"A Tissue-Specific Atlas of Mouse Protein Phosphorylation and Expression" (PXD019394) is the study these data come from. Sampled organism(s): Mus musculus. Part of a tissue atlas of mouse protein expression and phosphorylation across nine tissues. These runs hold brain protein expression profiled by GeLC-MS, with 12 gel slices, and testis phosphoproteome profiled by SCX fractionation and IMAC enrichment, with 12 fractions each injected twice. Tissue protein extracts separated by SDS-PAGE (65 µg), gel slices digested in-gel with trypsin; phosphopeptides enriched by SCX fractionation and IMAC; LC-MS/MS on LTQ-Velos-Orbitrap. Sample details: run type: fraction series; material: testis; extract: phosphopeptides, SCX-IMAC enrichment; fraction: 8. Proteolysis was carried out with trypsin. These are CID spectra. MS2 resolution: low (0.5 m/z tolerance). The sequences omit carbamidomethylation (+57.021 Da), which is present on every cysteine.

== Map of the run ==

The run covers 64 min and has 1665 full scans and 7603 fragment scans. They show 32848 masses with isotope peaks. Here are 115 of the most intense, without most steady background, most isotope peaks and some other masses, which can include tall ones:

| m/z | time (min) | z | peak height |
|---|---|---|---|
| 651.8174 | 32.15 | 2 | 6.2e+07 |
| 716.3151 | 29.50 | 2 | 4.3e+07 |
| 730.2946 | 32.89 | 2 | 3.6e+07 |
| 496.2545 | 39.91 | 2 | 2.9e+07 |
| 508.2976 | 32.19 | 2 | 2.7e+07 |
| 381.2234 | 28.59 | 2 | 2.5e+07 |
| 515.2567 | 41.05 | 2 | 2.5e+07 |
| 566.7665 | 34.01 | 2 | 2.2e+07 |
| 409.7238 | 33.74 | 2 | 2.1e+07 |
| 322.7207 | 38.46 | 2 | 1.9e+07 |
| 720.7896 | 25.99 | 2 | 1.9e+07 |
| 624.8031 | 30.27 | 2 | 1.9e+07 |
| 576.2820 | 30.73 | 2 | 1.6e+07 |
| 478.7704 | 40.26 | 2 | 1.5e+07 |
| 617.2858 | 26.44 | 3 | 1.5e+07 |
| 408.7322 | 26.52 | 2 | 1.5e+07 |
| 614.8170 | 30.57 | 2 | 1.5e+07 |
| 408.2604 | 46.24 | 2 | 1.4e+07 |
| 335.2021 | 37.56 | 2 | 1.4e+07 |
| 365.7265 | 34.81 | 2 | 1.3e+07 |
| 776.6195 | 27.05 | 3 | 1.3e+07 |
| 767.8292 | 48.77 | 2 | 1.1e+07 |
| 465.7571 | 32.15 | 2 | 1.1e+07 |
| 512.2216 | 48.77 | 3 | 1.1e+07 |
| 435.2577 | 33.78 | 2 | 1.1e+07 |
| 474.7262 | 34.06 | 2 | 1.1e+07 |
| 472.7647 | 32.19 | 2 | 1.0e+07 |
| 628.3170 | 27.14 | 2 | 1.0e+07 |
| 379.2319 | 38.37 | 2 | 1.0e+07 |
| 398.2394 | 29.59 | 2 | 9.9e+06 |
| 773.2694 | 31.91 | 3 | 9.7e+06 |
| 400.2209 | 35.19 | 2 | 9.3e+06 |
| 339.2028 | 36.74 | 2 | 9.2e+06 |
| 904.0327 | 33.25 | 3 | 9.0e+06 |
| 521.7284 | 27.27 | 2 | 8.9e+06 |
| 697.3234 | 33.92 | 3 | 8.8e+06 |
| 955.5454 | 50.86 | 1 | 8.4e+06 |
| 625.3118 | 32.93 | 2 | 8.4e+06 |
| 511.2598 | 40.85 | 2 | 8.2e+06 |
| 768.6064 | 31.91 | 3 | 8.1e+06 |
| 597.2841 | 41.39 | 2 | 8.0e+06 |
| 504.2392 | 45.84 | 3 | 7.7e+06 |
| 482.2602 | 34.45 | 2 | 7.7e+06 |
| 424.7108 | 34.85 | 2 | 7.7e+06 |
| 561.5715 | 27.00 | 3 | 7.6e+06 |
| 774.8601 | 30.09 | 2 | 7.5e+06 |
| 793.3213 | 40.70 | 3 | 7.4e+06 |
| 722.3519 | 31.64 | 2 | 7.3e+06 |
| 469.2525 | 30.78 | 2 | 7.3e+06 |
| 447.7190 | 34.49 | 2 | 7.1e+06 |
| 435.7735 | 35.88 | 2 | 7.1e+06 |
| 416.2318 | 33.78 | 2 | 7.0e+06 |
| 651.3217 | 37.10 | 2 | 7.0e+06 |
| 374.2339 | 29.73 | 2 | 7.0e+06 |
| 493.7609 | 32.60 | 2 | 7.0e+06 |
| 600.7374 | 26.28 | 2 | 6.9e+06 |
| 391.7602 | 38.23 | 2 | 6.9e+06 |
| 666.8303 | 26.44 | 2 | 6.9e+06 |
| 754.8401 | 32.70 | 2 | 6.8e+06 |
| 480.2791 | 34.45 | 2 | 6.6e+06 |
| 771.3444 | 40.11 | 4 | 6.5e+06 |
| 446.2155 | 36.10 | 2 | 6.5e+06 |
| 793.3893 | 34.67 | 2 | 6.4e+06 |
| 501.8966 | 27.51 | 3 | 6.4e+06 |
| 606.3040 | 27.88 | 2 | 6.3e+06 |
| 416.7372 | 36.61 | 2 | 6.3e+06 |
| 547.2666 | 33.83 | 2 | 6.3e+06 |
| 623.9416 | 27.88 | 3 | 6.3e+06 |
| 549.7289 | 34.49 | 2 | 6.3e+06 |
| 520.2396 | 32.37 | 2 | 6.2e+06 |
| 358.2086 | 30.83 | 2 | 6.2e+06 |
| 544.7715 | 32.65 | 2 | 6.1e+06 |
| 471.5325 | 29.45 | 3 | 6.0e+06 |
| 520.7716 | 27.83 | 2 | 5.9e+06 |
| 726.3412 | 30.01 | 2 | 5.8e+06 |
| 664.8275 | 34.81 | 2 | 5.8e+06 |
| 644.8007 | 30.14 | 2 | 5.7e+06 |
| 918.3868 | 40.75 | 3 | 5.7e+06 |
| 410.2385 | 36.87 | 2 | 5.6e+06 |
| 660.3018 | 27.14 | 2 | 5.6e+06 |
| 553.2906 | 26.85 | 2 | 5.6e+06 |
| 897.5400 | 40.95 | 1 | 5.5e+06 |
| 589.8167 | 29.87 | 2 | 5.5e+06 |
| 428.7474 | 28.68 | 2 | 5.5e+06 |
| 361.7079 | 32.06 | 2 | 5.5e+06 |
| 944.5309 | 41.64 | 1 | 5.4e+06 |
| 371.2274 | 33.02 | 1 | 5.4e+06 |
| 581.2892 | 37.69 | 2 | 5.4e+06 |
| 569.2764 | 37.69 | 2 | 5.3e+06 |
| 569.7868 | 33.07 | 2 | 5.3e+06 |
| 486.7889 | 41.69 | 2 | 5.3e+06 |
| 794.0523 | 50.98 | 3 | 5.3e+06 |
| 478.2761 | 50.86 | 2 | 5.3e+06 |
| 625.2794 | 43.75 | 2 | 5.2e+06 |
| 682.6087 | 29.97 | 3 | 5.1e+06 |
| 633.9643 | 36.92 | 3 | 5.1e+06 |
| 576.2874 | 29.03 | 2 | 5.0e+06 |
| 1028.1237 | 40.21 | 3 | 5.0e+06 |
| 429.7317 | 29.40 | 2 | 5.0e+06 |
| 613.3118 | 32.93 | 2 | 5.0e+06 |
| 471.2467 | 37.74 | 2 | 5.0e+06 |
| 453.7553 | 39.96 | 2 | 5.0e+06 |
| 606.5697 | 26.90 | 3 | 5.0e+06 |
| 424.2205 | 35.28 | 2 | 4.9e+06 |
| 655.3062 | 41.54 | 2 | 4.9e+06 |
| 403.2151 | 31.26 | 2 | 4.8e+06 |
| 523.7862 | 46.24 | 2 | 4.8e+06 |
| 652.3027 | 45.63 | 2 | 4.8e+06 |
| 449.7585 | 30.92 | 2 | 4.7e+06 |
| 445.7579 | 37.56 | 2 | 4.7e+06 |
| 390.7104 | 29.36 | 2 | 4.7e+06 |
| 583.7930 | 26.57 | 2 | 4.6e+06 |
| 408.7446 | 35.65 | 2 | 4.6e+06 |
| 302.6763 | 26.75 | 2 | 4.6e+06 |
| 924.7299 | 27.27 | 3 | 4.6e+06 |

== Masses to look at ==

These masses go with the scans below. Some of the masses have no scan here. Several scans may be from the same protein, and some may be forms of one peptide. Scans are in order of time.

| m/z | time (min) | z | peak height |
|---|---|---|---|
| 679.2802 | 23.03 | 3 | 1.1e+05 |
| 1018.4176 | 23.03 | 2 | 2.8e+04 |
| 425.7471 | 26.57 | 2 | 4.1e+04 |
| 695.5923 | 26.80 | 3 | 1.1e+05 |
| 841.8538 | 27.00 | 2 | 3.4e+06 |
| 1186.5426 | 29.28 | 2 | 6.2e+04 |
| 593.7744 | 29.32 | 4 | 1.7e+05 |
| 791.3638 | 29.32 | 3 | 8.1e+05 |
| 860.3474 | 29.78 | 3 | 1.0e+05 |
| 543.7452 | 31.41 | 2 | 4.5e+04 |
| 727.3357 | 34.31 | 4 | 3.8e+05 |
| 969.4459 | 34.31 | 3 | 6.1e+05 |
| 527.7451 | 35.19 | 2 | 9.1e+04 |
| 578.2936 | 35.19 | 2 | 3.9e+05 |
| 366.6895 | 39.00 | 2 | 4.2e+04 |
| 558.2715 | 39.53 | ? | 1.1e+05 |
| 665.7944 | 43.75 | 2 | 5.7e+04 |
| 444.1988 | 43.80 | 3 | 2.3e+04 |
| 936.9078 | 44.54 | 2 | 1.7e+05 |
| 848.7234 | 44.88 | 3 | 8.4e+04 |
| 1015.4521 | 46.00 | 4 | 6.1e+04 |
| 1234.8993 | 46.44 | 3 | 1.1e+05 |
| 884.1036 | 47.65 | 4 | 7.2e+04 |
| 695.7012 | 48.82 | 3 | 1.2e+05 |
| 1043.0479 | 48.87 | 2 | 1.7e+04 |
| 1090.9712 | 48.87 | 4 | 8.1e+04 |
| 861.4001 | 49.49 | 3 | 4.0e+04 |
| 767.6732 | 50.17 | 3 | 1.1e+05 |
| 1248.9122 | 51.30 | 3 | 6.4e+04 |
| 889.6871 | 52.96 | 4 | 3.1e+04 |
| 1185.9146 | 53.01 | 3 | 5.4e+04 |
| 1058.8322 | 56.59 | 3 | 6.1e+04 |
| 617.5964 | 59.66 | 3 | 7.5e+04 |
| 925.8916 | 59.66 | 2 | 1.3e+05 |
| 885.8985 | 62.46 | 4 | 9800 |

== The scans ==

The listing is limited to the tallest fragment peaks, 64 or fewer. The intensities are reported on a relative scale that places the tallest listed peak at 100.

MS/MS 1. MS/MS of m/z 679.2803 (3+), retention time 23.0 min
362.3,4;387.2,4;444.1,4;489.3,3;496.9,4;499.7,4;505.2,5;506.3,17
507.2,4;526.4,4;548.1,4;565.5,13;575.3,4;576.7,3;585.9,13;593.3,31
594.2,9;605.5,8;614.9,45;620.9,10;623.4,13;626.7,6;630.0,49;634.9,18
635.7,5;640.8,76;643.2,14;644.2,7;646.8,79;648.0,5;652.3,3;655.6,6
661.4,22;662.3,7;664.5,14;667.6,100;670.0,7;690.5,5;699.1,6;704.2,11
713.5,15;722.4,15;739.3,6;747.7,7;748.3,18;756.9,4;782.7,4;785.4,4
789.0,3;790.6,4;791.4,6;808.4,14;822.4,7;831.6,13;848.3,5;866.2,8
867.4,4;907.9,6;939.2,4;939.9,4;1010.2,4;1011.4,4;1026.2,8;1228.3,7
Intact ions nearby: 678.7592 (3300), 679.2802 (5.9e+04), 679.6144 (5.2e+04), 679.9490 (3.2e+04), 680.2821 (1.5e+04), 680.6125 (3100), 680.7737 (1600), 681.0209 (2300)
ID: TGSES[Phospho]PKVCSDQSSGSGTGK
ID confidence: 0.85
Could also be: TGS[Phospho]ESPKVCSDQSSGSGTGK (0.10)
Same sequence; the site is what is uncertain.
Protein: Axin-1 (Axin1, O35625)
Peak identities under the best match:
362.3 y4
444.1 b5-H3PO4
506.3 y6
507.2 y6 13C
575.3 y7-H2O
585.9 y12²⁺
593.3 y7
594.2 y7 13C
614.9 b11²⁺
630.0 b12-H3PO4²⁺
646.8 parent-H3PO4³⁺
722.4 b13²⁺
748.3 y15²⁺
789.0 b16-H3PO4²⁺
808.4 y9
831.6 y16²⁺

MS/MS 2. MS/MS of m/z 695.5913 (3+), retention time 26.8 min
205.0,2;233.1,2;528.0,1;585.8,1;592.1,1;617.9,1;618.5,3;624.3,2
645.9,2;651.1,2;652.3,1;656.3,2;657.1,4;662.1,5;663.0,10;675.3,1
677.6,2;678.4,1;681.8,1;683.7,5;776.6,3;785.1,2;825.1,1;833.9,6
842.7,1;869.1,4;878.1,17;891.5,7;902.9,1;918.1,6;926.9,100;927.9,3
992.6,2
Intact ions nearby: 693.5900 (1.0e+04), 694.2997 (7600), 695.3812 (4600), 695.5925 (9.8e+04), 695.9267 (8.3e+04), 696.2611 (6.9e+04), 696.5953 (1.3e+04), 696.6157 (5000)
ID: TMADNS[Phospho]SDEYEEDNKEK
ID confidence: 0.55
Could also be: TMADNSS[Phospho]DEYEEDNKEK (0.45)
Same sequence; the site is what is uncertain.
Protein: Intraflagellar transport protein 46 homolog (Ift46, A0A5F8MPR6)
Peak identities under the best match:
233.1 b2
618.5 y15³⁺
663.0 parent-H3PO4³⁺
677.6 b12-H3PO4²⁺
776.6 y12²⁺
833.9 y13²⁺
878.1 y15-H3PO4²⁺
926.9 y15²⁺
992.6 y16²⁺

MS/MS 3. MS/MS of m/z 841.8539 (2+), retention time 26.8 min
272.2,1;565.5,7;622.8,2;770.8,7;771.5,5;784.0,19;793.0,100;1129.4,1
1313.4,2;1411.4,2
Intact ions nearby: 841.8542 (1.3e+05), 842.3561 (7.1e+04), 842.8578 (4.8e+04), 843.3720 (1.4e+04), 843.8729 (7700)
ID: LGT[Phospho]SDGEEERQEPR
ID confidence: 0.55
Could also be: LGTS[Phospho]DGEEERQEPR (0.35)
Same sequence; the site is what is uncertain.
Protein: tRNA methyltransferase 10 homolog A (Trmt10a, Q8C1Z8)
Peak identities under the best match:
272.2 y2
565.5 y9²⁺
771.5 b8-H3PO4
793.0 parent-H3PO4²⁺
1129.4 y9
1411.4 b12

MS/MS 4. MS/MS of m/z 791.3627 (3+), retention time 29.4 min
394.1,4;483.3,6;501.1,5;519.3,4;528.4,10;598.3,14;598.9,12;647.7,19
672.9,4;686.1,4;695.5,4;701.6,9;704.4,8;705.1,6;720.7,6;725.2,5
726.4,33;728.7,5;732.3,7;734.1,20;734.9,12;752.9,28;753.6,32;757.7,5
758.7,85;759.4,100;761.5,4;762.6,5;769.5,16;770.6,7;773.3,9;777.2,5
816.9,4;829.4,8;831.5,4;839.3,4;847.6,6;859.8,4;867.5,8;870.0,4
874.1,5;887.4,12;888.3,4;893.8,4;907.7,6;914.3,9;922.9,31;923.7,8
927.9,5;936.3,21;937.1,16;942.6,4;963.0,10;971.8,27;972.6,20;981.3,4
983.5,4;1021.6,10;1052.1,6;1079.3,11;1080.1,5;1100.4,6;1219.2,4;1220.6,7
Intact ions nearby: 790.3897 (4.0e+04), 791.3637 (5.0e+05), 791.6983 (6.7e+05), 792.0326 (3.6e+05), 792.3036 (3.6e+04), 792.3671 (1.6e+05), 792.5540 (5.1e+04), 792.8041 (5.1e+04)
ID: TASAVAGKT[Phospho]PDAS[Phospho]PEPKDQTLK
ID confidence: 0.98
Protein: 26S proteasome non-ATPase regulatory subunit 1 (Psmd1, Q3TXS7)
Peak identities:
528.4 y9²⁺
598.3 y11-H3PO4²⁺
647.7 y11²⁺
704.4 y13-H3PO4²⁺
734.1 y20³⁺
753.6 y13²⁺
758.7 parent-H3PO4³⁺
769.5 b9-H3PO4
770.6 b9-H3PO4 13C
829.4 y7
867.5 b9
887.4 y16-H3PO4²⁺
922.9 y17-H3PO4²⁺
936.3 y16²⁺ or a10
942.6 b18²⁺
963.0 y17-H2O²⁺
971.8 y17²⁺
1021.6 y18²⁺
1079.3 b11
1080.1 b11 13C
1100.4 y20²⁺

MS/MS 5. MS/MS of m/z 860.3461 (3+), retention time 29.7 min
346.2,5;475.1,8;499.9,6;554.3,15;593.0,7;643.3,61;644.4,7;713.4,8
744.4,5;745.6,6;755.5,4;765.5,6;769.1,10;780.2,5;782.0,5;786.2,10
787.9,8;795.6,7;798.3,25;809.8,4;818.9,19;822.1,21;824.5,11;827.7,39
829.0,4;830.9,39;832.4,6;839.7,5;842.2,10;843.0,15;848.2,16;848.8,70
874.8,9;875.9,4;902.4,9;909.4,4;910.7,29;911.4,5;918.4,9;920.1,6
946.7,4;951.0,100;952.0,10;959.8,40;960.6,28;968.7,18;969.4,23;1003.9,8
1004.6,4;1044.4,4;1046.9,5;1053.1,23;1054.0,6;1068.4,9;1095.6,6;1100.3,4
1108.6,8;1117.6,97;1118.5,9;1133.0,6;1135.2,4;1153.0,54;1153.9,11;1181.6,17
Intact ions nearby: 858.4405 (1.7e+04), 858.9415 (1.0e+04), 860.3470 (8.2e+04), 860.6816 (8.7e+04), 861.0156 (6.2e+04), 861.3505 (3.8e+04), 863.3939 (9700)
ID: RVAEGTVERADS[Phospho]DS[Phospho]DSTPAEAGQA
ID confidence: 0.50
Could also be: RVAEGTVERADSDS[Phospho]DS[Phospho]TPAEAGQA (0.20); RVAEGTVERADS[Phospho]DSDS[Phospho]TPAEAGQA (0.10); RVAEGTVERADSDS[Phospho]DST[Phospho]PAEAGQA (0.05)
Same sequence; the site is what is uncertain.
Protein: Zinc fingers and homeoboxes protein 2 (Zhx2, Q8C0C0)
Peak identities under the best match:
346.2 y4
475.1 y5
499.9 b9²⁺
593.0 b11²⁺
643.3 y7
644.4 y7 13C
713.4 b7
744.4 y8
769.1 b21³⁺
798.3 b23-H3PO4³⁺
824.5 b8-H2O
827.7 parent-H3PO4³⁺
830.9 b23³⁺
874.8 b15²⁺
918.4 b16²⁺
920.1 b17-H3PO4²⁺
959.8 b17-H2O²⁺
968.7 b18-H3PO4²⁺ or b17²⁺
1003.9 b19-H3PO4²⁺
1053.1 b19²⁺
1068.4 b20-H3PO4²⁺
1117.6 b20²⁺
1153.0 b21²⁺
1181.6 b22²⁺

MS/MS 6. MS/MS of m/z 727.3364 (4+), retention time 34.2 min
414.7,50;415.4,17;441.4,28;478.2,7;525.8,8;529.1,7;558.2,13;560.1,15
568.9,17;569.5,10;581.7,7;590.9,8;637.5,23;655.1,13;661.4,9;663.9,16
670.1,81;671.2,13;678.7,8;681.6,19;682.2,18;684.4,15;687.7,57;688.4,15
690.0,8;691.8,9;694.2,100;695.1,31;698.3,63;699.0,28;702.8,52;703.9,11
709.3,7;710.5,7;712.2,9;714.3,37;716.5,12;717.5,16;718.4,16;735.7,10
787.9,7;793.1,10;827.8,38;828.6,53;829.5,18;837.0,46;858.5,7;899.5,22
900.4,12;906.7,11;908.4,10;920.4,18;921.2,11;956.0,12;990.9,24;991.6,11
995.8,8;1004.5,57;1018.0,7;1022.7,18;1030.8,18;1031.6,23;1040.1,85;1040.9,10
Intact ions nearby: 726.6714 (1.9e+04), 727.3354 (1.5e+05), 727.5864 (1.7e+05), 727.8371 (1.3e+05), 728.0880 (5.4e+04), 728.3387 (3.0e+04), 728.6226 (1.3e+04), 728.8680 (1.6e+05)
ID: TPEKLDNTPAS[Phospho]PPRS[Phospho]PTEPSDTPIAK
ID confidence: 0.90
Protein: Isoform 3 of Transforming acidic coiled-coil-containing protein 2 (Tacc2, Q9JJG0-3) (or a close relative)
Peak identities:
414.7 y8²⁺
568.9 b11-H3PO4²⁺
670.1 y18³⁺
684.4 b6
702.8 parent-H3PO4⁴⁺
709.3 y20-H3PO4³⁺
787.9 y15-H3PO4²⁺
793.1 b14²⁺
828.6 y8
829.5 y8 13C
837.0 y15²⁺
899.5 b8
900.4 b8 13C
920.4 y16²⁺
956.0 y17²⁺
990.9 b18-H3PO4²⁺
1004.5 y18²⁺
1040.1 b18²⁺

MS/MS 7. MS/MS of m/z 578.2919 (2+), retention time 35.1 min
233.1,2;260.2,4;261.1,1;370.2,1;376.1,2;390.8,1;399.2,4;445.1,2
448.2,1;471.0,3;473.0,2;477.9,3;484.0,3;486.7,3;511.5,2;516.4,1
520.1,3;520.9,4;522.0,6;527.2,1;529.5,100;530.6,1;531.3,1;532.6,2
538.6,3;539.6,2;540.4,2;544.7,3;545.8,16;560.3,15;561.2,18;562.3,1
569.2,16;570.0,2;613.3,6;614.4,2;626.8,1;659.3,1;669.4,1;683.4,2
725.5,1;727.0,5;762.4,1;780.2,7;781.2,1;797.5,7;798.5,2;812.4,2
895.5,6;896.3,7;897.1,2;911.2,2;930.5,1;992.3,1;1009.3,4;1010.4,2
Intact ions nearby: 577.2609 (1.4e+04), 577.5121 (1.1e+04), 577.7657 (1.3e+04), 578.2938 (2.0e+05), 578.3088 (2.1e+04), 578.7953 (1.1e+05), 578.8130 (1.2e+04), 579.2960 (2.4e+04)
ID: LFDS[Phospho]PQKLK
ID confidence: 0.99
Protein: DENN domain-containing protein 4C (Dennd4c, A6H8H2)
Peak identities:
233.1 a2
260.2 y2
399.2 y7-H3PO4²⁺
445.1 b4-H3PO4
529.5 parent-H3PO4²⁺
569.2 parent-H2O²⁺
613.3 y5
614.4 y5 13C
797.5 y7-H3PO4
895.5 y7
896.3 b7
1009.3 b8
1010.4 b8 13C

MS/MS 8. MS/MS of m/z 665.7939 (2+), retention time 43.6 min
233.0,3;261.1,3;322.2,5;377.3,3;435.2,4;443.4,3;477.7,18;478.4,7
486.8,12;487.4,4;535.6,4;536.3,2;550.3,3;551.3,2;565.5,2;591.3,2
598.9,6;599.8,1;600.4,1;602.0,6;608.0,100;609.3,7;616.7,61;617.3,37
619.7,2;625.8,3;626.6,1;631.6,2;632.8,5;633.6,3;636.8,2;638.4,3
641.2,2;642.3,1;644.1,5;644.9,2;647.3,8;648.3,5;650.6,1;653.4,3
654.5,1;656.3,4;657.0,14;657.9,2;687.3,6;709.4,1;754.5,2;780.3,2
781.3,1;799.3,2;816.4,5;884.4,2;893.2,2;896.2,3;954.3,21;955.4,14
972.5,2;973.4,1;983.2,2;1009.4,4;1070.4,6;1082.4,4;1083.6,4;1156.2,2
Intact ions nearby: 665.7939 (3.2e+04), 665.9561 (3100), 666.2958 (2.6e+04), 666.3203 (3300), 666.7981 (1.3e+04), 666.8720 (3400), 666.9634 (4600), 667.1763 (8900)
ID: IFSS[Phospho]EHDIFR
ID confidence: 0.90
Could also be: IFS[Phospho]SEHDIFR (0.10)
Same sequence; the site is what is uncertain.
Protein: Long-chain specific acyl-CoA dehydrogenase, mitochondrial (Acadl, P51174)
Peak identities under the best match:
261.1 b2
322.2 y2
435.2 y3
486.8 y8-H3PO4²⁺
550.3 y4
609.3 y9²⁺
616.7 parent-H3PO4²⁺
644.1 b5
644.9 b5 13C
657.0 parent-H2O²⁺
687.3 y5
816.4 y6
896.2 b7
972.5 y8-H3PO4
973.4 y8-H3PO4 13C
1009.4 b8
1070.4 y8

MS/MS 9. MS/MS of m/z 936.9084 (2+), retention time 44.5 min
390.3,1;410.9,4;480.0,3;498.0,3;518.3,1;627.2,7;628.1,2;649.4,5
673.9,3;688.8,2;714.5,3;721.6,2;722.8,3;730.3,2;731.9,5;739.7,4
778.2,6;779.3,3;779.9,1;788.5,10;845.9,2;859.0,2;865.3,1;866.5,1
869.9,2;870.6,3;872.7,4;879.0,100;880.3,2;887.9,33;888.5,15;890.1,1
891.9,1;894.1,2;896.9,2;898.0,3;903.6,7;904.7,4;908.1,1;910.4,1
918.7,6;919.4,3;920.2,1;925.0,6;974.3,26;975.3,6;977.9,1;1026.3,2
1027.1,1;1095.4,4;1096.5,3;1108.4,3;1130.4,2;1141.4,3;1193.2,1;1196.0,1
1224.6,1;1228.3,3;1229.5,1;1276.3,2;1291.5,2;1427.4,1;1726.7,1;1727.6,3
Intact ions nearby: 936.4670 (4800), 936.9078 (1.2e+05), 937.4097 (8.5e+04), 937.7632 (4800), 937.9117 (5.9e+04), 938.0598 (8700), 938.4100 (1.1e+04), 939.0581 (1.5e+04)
ID: [Gln->pyro-Glu]-QADLSFSS[Phospho]PVEMKNEK
ID confidence: 0.90
Could also be: [Gln->pyro-Glu]-QADLSFS[Phospho]SPVEMKNEK (0.10)
Same sequence; the site is what is uncertain.
Protein: Heterogeneous nuclear ribonucleoproteins C1/C2 (Hnrnpc, Q9Z204)
Peak identities under the best match:
410.9 b4
480.0 b5-H2O
498.0 b5
627.2 b6-H2O
649.4 y5
722.8 y12-H2O²⁺
731.9 y12²⁺
778.2 y6
779.3 y6 13C
788.5 y13²⁺
845.9 y14²⁺
887.9 parent-H3PO4²⁺
898.0 b9-H3PO4
974.3 y8
975.3 y8 13C
1095.4 b10
1096.5 b10 13C
1130.4 y10-H3PO4
1141.4 y9
1228.3 y10
1229.5 y10 13C

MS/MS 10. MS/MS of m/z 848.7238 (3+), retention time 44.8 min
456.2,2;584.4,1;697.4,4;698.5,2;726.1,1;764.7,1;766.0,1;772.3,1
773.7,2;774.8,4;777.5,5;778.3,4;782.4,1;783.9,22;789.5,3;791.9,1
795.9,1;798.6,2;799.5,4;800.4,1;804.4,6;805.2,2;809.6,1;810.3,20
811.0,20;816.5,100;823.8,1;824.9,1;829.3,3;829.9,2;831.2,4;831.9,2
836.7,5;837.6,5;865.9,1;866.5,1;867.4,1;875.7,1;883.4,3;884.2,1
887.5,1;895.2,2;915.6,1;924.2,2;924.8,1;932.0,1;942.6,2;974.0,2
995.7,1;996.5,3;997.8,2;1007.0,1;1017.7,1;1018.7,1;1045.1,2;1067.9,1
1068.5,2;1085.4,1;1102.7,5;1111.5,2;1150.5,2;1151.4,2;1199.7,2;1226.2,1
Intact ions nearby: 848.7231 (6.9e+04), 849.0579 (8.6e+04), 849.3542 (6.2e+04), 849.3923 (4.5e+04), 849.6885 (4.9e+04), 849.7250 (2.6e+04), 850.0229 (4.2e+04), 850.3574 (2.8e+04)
ID: NKS[Phospho]TSSAMGGS[Phospho]HQDLSVIQPIVK
ID confidence: 0.60
Could also be: NKSTS[Phospho]SAMGGS[Phospho]HQDLSVIQPIVK (0.10); NKST[Phospho]SSAMGGS[Phospho]HQDLSVIQPIVK (0.10); NKS[Phospho]TSS[Phospho]AMGGSHQDLSVIQPIVK (0.10)
Same sequence; the site is what is uncertain.
Protein: Rab-3A-interacting protein (Rab3ip, Q68EF0)
Peak identities under the best match:
697.4 y6
698.5 y6 13C
774.8 b14²⁺
811.0 y22³⁺
816.5 parent-H3PO4³⁺
829.3 y15²⁺
831.2 b15²⁺
883.4 y8
1102.7 y21-H3PO4²⁺
1150.5 b22-H3PO4²⁺
1199.7 b22²⁺

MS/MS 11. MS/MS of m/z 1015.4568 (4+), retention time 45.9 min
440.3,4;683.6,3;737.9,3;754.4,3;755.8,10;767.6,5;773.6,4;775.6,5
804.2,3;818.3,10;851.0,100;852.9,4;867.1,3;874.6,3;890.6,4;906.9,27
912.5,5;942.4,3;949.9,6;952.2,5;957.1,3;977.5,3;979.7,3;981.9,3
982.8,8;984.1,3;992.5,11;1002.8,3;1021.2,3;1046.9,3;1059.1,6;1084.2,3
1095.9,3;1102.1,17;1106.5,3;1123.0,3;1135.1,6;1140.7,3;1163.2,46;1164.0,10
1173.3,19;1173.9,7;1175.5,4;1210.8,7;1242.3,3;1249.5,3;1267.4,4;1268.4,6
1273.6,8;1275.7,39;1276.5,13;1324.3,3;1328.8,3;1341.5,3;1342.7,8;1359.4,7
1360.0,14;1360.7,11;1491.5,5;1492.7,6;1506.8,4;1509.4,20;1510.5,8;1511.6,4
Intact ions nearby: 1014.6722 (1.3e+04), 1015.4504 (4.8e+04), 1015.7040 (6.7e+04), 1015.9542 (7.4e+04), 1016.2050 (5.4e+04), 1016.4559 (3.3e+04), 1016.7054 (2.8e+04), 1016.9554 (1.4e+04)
ID: ELADIDVEAQKEPAPQPTSTDVAESMISGPS[Phospho]PHCEDK
ID confidence: 0.85
Protein: Acrosomal protein KIAA1210 (Kiaa1210, E9Q0C6)
Peak identities:
755.8 b14²⁺
851.0 y23³⁺
906.9 y25³⁺
952.2 y7
992.5 y27³⁺
1102.1 y30³⁺
1106.5 y9
1163.2 y21²⁺
1173.3 y32³⁺
1175.5 y10-H2O
1275.7 y23²⁺
1360.0 y25²⁺

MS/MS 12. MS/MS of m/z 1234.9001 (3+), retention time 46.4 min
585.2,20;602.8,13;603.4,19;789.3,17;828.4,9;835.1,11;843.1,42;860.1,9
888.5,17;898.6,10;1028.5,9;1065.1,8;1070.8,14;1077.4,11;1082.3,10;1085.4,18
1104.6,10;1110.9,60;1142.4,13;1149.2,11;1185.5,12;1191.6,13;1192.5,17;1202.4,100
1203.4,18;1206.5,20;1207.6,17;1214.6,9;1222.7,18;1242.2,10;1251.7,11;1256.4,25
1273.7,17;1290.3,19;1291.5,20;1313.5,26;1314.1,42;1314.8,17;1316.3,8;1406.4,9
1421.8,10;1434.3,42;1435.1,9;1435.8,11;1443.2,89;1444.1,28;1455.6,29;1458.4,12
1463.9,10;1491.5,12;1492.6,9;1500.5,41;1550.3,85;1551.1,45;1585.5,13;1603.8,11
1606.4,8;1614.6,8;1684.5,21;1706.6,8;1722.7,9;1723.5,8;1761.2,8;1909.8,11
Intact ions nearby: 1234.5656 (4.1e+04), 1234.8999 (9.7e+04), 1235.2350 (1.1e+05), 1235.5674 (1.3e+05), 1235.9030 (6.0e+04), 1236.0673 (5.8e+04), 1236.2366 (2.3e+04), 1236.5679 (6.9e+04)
ID: [Carbamyl]-SQDTEVDMKDVELNELEPEKQPMNAADGAAAGEK
ID confidence: 0.75
Protein: Amino acid transporter heavy chain SLC3A2 (Slc3a2, P10852), if the peptide is right
Peak identities:
585.2 y7-H2O
603.4 y7
789.3 y9
843.1 y17²⁺
1028.5 y20²⁺
1077.4 b9
1085.4 y21²⁺
1110.9 y31³⁺
1142.4 y22²⁺
1149.2 y32³⁺
1185.5 y13-NH3
1191.6 y33³⁺
1192.5 b10
1202.4 y13
1203.4 y13 13C
1206.5 y23²⁺
1242.2 b21-H2O²⁺
1256.4 y24²⁺
1291.5 b11
1313.5 y25²⁺ or y14-NH3
1434.3 y27-H2O²⁺
1443.2 y27²⁺
1458.4 y15
1500.5 y28²⁺
1550.3 y29²⁺
1722.7 y32²⁺

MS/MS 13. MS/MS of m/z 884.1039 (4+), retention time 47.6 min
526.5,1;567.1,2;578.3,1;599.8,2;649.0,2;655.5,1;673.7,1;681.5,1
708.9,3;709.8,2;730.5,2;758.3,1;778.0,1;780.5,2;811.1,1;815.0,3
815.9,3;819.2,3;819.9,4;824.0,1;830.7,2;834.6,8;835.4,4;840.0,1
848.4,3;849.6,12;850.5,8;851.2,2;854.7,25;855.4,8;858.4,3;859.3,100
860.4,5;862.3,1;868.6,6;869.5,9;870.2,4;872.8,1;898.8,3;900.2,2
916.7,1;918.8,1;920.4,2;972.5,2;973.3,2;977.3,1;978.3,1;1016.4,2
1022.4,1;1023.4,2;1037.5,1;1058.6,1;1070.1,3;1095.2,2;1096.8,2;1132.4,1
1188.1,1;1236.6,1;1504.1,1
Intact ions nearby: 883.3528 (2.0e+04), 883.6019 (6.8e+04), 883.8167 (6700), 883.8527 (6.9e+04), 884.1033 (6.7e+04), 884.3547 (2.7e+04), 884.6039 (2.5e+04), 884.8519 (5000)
ID: unknown

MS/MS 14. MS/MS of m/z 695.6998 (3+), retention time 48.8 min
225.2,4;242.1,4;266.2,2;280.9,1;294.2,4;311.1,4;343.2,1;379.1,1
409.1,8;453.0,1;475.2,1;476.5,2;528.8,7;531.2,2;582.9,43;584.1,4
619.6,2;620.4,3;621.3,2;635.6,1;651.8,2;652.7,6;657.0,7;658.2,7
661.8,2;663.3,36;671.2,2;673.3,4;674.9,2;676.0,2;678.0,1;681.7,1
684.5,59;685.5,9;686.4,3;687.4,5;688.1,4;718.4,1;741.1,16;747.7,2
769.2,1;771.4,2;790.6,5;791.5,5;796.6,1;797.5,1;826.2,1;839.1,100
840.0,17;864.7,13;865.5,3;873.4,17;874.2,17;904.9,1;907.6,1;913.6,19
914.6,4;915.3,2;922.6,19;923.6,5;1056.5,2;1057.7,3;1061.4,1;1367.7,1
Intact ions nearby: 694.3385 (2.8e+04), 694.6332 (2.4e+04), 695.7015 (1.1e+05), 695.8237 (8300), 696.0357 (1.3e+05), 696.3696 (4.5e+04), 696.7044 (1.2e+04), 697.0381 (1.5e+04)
ID: LQS[Phospho]PVLPVDSANVPVKWR
ID confidence: 0.99
Protein: Acrosomal protein KIAA1210 (Kiaa1210, E9Q0C6)
Peak identities:
225.2 b2-NH3
242.1 b2
311.1 b3-H3PO4
409.1 b3
528.8 y9²⁺
582.9 y16-H3PO4³⁺
620.4 b6-H3PO4
658.2 y17³⁺
663.3 parent-H3PO4³⁺
684.5 y12²⁺
741.1 y13²⁺
839.1 y15²⁺
873.4 y16-H3PO4²⁺
913.6 y16-H2O²⁺
922.6 y16²⁺
1056.5 y9

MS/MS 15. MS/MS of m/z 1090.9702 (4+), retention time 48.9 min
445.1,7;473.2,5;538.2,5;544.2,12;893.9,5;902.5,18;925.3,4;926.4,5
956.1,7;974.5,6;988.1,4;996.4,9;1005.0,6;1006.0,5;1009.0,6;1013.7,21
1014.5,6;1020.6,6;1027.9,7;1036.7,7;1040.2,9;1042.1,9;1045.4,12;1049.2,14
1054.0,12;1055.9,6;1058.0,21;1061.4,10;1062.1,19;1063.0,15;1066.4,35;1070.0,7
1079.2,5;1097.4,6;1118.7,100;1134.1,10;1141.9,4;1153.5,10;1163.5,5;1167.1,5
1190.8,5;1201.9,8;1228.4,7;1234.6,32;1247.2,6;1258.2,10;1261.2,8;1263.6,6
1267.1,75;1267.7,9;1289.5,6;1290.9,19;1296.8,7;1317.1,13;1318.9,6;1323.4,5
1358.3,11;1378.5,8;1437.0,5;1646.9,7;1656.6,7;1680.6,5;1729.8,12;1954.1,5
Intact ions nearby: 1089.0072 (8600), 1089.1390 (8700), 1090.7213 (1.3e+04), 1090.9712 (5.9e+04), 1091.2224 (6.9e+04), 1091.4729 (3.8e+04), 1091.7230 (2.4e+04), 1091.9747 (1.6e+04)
ID: SNSSDAPGEESS[Phospho]S[Phospho]ETEKEIPVEQKEGAFSNFPISEETVK with an M+1 precursor
ID confidence: 0.10
Could also be: SNSS[Phospho]DAPGEESSS[Phospho]ETEKEIPVEQKEGAFSNFPISEETVK with an M+1 precursor (0.05); SNS[Phospho]SDAPGEESSS[Phospho]ETEKEIPVEQKEGAFSNFPISEETVK with an M+1 precursor (0.05); SNSS[Phospho]DAPGEESS[Phospho]SETEKEIPVEQKEGAFSNFPISEETVK with an M+1 precursor (0.05)
Same sequence; the site is what is uncertain.
Protein: Nucleolar RNA helicase 2 (Ddx21, Q9JIK5), if the peptide is right
Peak identities under the best match:
473.2 b5-H2O
544.2 b6-H2O
902.5 y8
974.5 b10
1005.0 b28-H3PO4³⁺
1013.7 b19-H3PO4²⁺
1020.6 y18²⁺
1054.0 b19-H2O²⁺
1061.4 b11
1066.4 parent-H3PO4⁴⁺
1070.0 y19²⁺
1118.7 y20²⁺
1153.5 b31³⁺ or b32-H3PO4³⁺
1163.5 y10
1228.4 b12
1234.6 y32³⁺ or y33-H3PO4³⁺
1258.2 y34-H3PO4³⁺
1267.1 y33³⁺
1289.5 b23²⁺
1290.9 y34³⁺
1358.3 y36³⁺
1378.5 b13-NH3
1656.6 b16-H3PO4
1680.6 b31-H3PO4²⁺
1729.8 b31²⁺

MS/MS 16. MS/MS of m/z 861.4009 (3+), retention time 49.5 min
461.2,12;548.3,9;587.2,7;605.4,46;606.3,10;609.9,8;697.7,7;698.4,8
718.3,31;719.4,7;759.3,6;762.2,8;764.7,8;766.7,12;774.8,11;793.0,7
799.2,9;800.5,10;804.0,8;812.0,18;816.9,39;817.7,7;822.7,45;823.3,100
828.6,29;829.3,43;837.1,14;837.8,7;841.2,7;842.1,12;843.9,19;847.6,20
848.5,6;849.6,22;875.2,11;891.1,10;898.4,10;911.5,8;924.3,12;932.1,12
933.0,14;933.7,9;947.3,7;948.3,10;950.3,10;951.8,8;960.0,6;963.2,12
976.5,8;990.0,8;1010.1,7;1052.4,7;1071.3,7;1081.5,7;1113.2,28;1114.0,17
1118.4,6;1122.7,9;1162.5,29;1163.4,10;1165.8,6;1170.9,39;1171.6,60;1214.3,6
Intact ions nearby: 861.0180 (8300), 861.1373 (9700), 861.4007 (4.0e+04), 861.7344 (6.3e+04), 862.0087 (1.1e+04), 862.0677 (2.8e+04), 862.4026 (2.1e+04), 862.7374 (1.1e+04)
ID: LKPFFEGMSQSS[Phospho]SQTEIGSLNSK
ID confidence: 0.35
Could also be: LKPFFEGMSQS[Phospho]SSQTEIGSLNSK (0.25); LKPFFEGMS[Phospho]QSSSQTEIGSLNSK (0.20); LKPFFEGMSQSSS[Phospho]QTEIGSLNSK (0.20)
Same sequence; the site is what is uncertain.
Protein: Phosphofurin acidic cluster sorting protein 1 (Pacs1, Q8K212)
Peak identities under the best match:
461.2 y4
548.3 y5
587.2 y6-H2O
605.4 y6
606.3 y6 13C
718.3 y7
719.4 y7 13C
816.9 y15²⁺
847.6 y8
848.5 y8 13C
933.0 b16²⁺
948.3 y9
950.3 b8
1122.7 y20²⁺
1170.9 y21²⁺

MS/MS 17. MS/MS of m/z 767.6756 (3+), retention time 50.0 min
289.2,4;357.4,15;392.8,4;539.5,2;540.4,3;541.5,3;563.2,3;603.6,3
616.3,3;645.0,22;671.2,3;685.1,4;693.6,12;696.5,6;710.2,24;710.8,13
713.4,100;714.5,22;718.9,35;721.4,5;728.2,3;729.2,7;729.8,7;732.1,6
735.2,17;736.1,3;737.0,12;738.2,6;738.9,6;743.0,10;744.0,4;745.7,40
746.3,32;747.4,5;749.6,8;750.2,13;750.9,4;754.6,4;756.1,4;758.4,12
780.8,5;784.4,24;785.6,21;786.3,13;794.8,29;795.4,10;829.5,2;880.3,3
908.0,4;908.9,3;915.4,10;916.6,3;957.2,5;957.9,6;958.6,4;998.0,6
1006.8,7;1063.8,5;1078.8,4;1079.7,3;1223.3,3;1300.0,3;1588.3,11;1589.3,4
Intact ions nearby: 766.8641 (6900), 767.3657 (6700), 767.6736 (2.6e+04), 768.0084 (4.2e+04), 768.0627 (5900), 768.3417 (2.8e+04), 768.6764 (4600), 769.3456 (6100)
ID: KAYS[Phospho]FCGTVEYMAPEVVNR
ID confidence: 0.60
Could also be: KAYSFCGT[Phospho]VEYMAPEVVNR (0.35)
Same sequence; the site is what is uncertain.
Protein: Ribosomal protein S6 kinase alpha-3 (Rps6ka3, P18654) (or a close relative)
Peak identities under the best match:
289.2 y2
357.4 y6²⁺
392.8 y7²⁺
563.2 b10-H3PO4²⁺
616.3 y5
645.0 b11-H3PO4²⁺ or y11-H2O²⁺
693.6 b11²⁺
710.2 b12-H3PO4²⁺
713.4 y6
714.5 y6 13C
735.2 parent-H3PO4³⁺
745.7 b13-H3PO4²⁺
750.2 b12-H2O²⁺
784.4 y7
786.3 b13-NH3²⁺ or b13-H2O²⁺
794.8 b13²⁺ or b14-H3PO4²⁺
908.0 b15²⁺
915.4 y8
916.6 y8 13C
998.0 b17-H2O²⁺
1006.8 b17²⁺
1063.8 b18²⁺
1223.3 b10

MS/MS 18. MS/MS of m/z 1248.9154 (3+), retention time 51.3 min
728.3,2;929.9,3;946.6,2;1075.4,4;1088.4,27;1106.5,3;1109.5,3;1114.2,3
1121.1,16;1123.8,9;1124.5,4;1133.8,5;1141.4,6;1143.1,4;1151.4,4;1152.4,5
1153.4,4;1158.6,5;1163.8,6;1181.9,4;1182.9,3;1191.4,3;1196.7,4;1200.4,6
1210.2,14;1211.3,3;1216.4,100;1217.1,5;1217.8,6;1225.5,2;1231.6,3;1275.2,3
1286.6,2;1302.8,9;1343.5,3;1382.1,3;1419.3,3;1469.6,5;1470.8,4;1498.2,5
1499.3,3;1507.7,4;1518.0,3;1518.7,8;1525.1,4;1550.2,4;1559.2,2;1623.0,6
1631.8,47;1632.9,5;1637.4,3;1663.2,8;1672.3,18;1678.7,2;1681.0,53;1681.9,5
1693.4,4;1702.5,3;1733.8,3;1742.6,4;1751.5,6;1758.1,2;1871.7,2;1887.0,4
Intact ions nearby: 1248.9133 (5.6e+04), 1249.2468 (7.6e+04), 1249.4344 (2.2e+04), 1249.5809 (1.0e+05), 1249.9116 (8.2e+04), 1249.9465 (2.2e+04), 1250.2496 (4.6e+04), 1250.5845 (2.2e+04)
ID: ASLLPVETSQDLEDKMEGSFGS[Phospho]PSKQESSENLPK
ID confidence: 0.50
Could also be: ASLLPVETSQDLEDKMEGS[Phospho]FGSPSKQESSENLPK (0.15); ASLLPVETSQDLEDKMEGSFGSPSKQES[Phospho]SENLPK (0.10); ASLLPVETSQDLEDKMEGSFGSPSKQESS[Phospho]ENLPK (0.10)
Same sequence; the site is what is uncertain.
Protein: Activating transcription factor 7-interacting protein 1 (Atf7ip, Q7TT18)
Peak identities under the best match:
929.9 y17²⁺
1088.4 y30-H3PO4³⁺ or y29³⁺
1121.1 y30³⁺
1123.8 y20²⁺
1216.4 parent-H3PO4³⁺
1302.8 y23²⁺
1631.8 y30-H3PO4²⁺ or y29²⁺
1681.0 y30²⁺
1702.5 b32-H3PO4²⁺
1887.0 b17

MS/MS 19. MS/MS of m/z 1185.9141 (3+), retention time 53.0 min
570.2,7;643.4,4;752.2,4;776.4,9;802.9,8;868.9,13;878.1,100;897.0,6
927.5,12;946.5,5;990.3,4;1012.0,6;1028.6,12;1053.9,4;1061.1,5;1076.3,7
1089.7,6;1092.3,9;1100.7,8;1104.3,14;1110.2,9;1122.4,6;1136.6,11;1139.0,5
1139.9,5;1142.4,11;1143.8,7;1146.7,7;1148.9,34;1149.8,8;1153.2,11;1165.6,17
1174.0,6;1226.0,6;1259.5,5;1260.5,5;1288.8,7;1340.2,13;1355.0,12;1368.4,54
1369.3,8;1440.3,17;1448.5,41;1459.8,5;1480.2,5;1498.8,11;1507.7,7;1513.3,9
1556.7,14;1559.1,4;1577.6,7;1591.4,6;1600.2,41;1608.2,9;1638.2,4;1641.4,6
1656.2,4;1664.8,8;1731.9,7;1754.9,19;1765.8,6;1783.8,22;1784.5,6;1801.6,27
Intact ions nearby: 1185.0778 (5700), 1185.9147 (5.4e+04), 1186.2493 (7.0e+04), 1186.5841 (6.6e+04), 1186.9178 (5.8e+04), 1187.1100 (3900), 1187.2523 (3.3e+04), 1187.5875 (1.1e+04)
ID: NIESSECGPSVVIQTTVPFGVQHLEASEADVQK
ID confidence: 0.99
Protein: Renalase (Rnls, A7RDN6)
Peak identities:
643.4 b6-NH3
776.4 y7
868.9 y16-H2O²⁺
878.1 y16²⁺
927.5 y17²⁺
1028.6 y19²⁺
1089.7 y10
1110.2 y31³⁺
1148.9 y21²⁺
1165.6 b22²⁺
1259.5 b12
1340.2 y25²⁺
1355.0 b25²⁺ or y12
1368.4 y26²⁺
1448.5 y27²⁺
1498.8 b28²⁺
1513.3 y28²⁺
1556.7 y29²⁺
1600.2 y30²⁺
1641.4 b31²⁺
1664.8 y31²⁺
1754.9 y16
1783.8 b17-H2O

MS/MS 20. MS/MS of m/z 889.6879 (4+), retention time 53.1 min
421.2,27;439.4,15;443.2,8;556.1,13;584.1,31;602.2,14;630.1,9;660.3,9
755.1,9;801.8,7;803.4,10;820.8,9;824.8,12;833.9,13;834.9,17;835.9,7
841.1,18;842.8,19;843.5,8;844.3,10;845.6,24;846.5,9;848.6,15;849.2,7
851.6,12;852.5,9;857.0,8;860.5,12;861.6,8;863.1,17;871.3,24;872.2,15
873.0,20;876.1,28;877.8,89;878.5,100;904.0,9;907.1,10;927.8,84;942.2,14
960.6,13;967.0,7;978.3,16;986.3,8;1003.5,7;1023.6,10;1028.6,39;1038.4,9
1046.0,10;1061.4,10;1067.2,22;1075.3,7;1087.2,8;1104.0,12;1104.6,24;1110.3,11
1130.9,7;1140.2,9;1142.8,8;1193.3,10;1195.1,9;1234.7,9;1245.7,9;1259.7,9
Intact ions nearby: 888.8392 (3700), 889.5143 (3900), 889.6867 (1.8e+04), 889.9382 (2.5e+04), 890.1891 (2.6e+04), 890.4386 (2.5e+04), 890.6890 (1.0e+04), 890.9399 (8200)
The same neutral mass as scan 19, at another charge and at about the same time. Recurring here: that scan's b12, y16²⁺, y17²⁺ and y19²⁺.
ID: NIESSECGPSVVIQTTVPFGVQHLEASEADVQK
ID confidence: 0.90
Protein: Renalase (Rnls, A7RDN6)
Peak identities:
660.3 b6
803.4 b7-NH3
877.8 y16²⁺
927.8 y17²⁺
978.3 y18²⁺
1023.6 b19²⁺
1028.6 y19²⁺
1038.4 y29³⁺
1061.4 b10
1259.7 b12

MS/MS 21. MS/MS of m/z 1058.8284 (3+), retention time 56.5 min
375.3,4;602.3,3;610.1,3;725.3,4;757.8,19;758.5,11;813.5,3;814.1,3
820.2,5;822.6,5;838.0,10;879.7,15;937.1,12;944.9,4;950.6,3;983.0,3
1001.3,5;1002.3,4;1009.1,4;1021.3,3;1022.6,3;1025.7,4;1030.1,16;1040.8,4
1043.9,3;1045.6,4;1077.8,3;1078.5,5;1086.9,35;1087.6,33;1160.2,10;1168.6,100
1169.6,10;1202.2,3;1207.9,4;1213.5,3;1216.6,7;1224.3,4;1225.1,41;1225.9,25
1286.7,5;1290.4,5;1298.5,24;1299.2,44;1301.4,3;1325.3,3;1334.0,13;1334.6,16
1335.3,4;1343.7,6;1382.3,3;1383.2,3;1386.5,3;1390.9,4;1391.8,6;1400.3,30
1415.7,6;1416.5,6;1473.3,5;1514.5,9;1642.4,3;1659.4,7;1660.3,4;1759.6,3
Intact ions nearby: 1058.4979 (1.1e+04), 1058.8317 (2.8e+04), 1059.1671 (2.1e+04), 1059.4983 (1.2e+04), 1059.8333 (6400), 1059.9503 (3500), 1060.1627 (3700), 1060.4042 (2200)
ID: LDDYAFLYNWDNEPKEDTTLQNLPMK with an M+1 precursor
ID confidence: 0.99
Protein: Acrosomal protein KIAA1210 (Kiaa1210, E9Q0C6)
Peak identities:
757.8 y13²⁺
820.2 b7-H2O
838.0 b7
879.7 y15²⁺
937.1 y16²⁺
1001.3 b8
1030.1 y17²⁺
1077.8 y18-H2O²⁺
1086.9 y18²⁺
1160.2 y10
1168.6 y19²⁺
1225.1 y20²⁺
1298.5 y21²⁺
1301.4 b10
1334.0 y22²⁺
1390.9 b23-H2O²⁺
1400.3 b23²⁺
1415.7 y23²⁺
1416.5 b11
1514.5 y13
1659.4 b13
1660.3 b13 13C

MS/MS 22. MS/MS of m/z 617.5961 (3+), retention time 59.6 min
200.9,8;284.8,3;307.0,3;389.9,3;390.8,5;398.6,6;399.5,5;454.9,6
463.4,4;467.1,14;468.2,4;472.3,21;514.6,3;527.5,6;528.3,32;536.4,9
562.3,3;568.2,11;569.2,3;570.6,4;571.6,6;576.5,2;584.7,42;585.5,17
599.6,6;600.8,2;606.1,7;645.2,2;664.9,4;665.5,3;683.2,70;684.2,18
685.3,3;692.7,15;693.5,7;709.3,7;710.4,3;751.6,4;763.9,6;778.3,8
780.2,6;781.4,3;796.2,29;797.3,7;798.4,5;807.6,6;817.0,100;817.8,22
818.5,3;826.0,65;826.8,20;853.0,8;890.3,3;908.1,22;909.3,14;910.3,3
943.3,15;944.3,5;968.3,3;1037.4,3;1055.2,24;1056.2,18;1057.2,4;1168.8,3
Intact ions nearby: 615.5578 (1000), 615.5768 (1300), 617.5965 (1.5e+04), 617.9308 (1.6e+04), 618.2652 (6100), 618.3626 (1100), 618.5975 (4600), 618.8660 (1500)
ID: TVMDDFAQFLDTCCK
ID confidence: 0.99
Protein: Albumin (Alb, P07724)
Peak identities:
200.9 b2
307.0 y2
390.8 b7²⁺
454.9 b8²⁺
467.1 y3
468.2 y3 13C
472.3 y7²⁺
528.3 b9²⁺
536.4 y8²⁺
562.3 b5
568.2 y4
569.2 y4 13C
571.6 y9²⁺
584.7 b10²⁺
645.2 y10²⁺
683.2 y5
684.2 y5 13C
692.7 b12²⁺
709.3 b6
710.4 b6 13C
778.3 y6-H2O
780.2 b7
796.2 y6
797.3 y6 13C
817.0 y13-H2O²⁺
826.0 y13²⁺
853.0 b14²⁺
890.3 b8-H2O
908.1 b8
909.3 b8 13C
943.3 y7
944.3 y7 13C
1037.4 b9-H2O
1055.2 b9
1056.2 b9 13C

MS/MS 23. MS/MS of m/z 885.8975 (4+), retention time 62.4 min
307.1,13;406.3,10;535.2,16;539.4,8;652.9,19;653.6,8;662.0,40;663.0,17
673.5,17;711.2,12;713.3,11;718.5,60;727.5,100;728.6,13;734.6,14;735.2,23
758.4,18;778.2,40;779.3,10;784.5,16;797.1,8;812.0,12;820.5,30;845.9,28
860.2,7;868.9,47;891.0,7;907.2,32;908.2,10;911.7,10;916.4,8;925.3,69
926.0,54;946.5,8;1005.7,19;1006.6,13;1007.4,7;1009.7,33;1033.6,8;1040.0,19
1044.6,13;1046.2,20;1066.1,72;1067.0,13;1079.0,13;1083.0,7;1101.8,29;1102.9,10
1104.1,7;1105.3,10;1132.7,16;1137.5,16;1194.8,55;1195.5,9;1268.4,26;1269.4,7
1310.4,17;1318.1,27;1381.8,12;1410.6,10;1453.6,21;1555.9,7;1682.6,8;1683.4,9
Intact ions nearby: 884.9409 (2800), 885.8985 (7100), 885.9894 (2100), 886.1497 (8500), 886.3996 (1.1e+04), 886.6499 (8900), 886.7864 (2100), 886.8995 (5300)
ID: no peptide assigned

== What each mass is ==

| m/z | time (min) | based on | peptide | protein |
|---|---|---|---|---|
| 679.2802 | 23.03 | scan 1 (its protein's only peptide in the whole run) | TGSES[Phospho]PKVCSDQSSGSGTGK (site uncertain) | Axin1 (rests on one peptide) |
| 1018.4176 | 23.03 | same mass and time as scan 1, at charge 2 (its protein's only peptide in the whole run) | TGSES[Phospho]PKVCSDQSSGSGTGK (site uncertain) | Axin1 (rests on one peptide) |
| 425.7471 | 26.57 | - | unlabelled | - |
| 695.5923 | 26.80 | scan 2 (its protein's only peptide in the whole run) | TMADNS[Phospho]SDEYEEDNKEK (site uncertain) | Ift46 (rests on one peptide) |
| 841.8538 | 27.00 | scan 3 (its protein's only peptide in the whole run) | LGT[Phospho]SDGEEERQEPR (site uncertain) | Trmt10a (rests on one peptide) |
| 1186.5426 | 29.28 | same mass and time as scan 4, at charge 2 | TASAVAGKT[Phospho]PDAS[Phospho]PEPKDQTLK | Psmd1 |
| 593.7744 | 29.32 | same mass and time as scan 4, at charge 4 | TASAVAGKT[Phospho]PDAS[Phospho]PEPKDQTLK | Psmd1 |
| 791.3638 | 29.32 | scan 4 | TASAVAGKT[Phospho]PDAS[Phospho]PEPKDQTLK | Psmd1 |
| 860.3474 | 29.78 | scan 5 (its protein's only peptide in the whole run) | RVAEGTVERADS[Phospho]DS[Phospho]DSTPAEAGQA (site uncertain) | Zhx2 (rests on one peptide) |
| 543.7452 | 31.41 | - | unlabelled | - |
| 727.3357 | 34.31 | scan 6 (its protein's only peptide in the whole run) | TPEKLDNTPAS[Phospho]PPRS[Phospho]PTEPSDTPIAK | Tacc2 (or a close relative) (rests on one peptide) |
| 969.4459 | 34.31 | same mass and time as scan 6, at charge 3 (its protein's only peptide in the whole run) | TPEKLDNTPAS[Phospho]PPRS[Phospho]PTEPSDTPIAK | Tacc2 (or a close relative) (rests on one peptide) |
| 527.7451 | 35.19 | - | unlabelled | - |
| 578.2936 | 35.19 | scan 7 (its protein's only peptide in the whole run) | LFDS[Phospho]PQKLK | Dennd4c (rests on one peptide) |
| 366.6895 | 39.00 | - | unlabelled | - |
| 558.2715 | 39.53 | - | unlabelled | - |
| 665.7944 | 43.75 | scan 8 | IFSS[Phospho]EHDIFR (site uncertain) | Acadl |
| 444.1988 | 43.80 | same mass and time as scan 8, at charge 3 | IFSS[Phospho]EHDIFR (site uncertain) | Acadl |
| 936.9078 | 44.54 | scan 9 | [Gln->pyro-Glu]-QADLSFSS[Phospho]PVEMKNEK (site uncertain) | Hnrnpc |
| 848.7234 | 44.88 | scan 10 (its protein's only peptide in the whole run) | NKS[Phospho]TSSAMGGS[Phospho]HQDLSVIQPIVK (site uncertain) | Rab3ip (rests on one peptide) |
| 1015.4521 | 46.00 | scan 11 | ELADIDVEAQKEPAPQPTSTDVAESMISGPS[Phospho]PHCEDK | Kiaa1210 |
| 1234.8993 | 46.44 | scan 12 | [Carbamyl]-SQDTEVDMKDVELNELEPEKQPMNAADGAAAGEK (uncertain) | Slc3a2, if the peptide is right |
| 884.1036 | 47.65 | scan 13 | unlabelled | - |
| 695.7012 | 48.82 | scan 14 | LQS[Phospho]PVLPVDSANVPVKWR | Kiaa1210 |
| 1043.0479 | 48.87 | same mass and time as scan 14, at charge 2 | LQS[Phospho]PVLPVDSANVPVKWR | Kiaa1210 |
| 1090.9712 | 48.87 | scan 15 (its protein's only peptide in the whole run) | SNSSDAPGEESS[Phospho]S[Phospho]ETEKEIPVEQKEGAFSNFPISEETVK with an M+1 precursor (only a guess) | Ddx21, if the peptide is right (rests on one peptide) |
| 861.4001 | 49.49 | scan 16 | LKPFFEGMSQSS[Phospho]SQTEIGSLNSK (site uncertain) | Pacs1 |
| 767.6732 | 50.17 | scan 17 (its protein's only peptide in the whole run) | KAYS[Phospho]FCGTVEYMAPEVVNR (site uncertain) | Rps6ka3 (or a close relative) (rests on one peptide) |
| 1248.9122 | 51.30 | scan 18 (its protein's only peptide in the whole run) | ASLLPVETSQDLEDKMEGSFGS[Phospho]PSKQESSENLPK (site uncertain) | Atf7ip (rests on one peptide) |
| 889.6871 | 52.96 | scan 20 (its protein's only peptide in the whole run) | NIESSECGPSVVIQTTVPFGVQHLEASEADVQK | Rnls (rests on one peptide) |
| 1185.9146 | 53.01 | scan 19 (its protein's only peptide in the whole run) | NIESSECGPSVVIQTTVPFGVQHLEASEADVQK | Rnls (rests on one peptide) |
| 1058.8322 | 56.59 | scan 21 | LDDYAFLYNWDNEPKEDTTLQNLPMK with an M+1 precursor | Kiaa1210 |
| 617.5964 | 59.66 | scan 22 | TVMDDFAQFLDTCCK | Alb |
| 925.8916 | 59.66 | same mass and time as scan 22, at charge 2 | TVMDDFAQFLDTCCK | Alb |
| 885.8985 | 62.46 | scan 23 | unlabelled | - |

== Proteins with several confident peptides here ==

- Scans 11, 14 and 21: 3 peptides of Acrosomal protein KIAA1210 (Kiaa1210, E9Q0C6). These scans cover residues 364-400, 1278-1303 and 1374-1391 of its 1637 residues.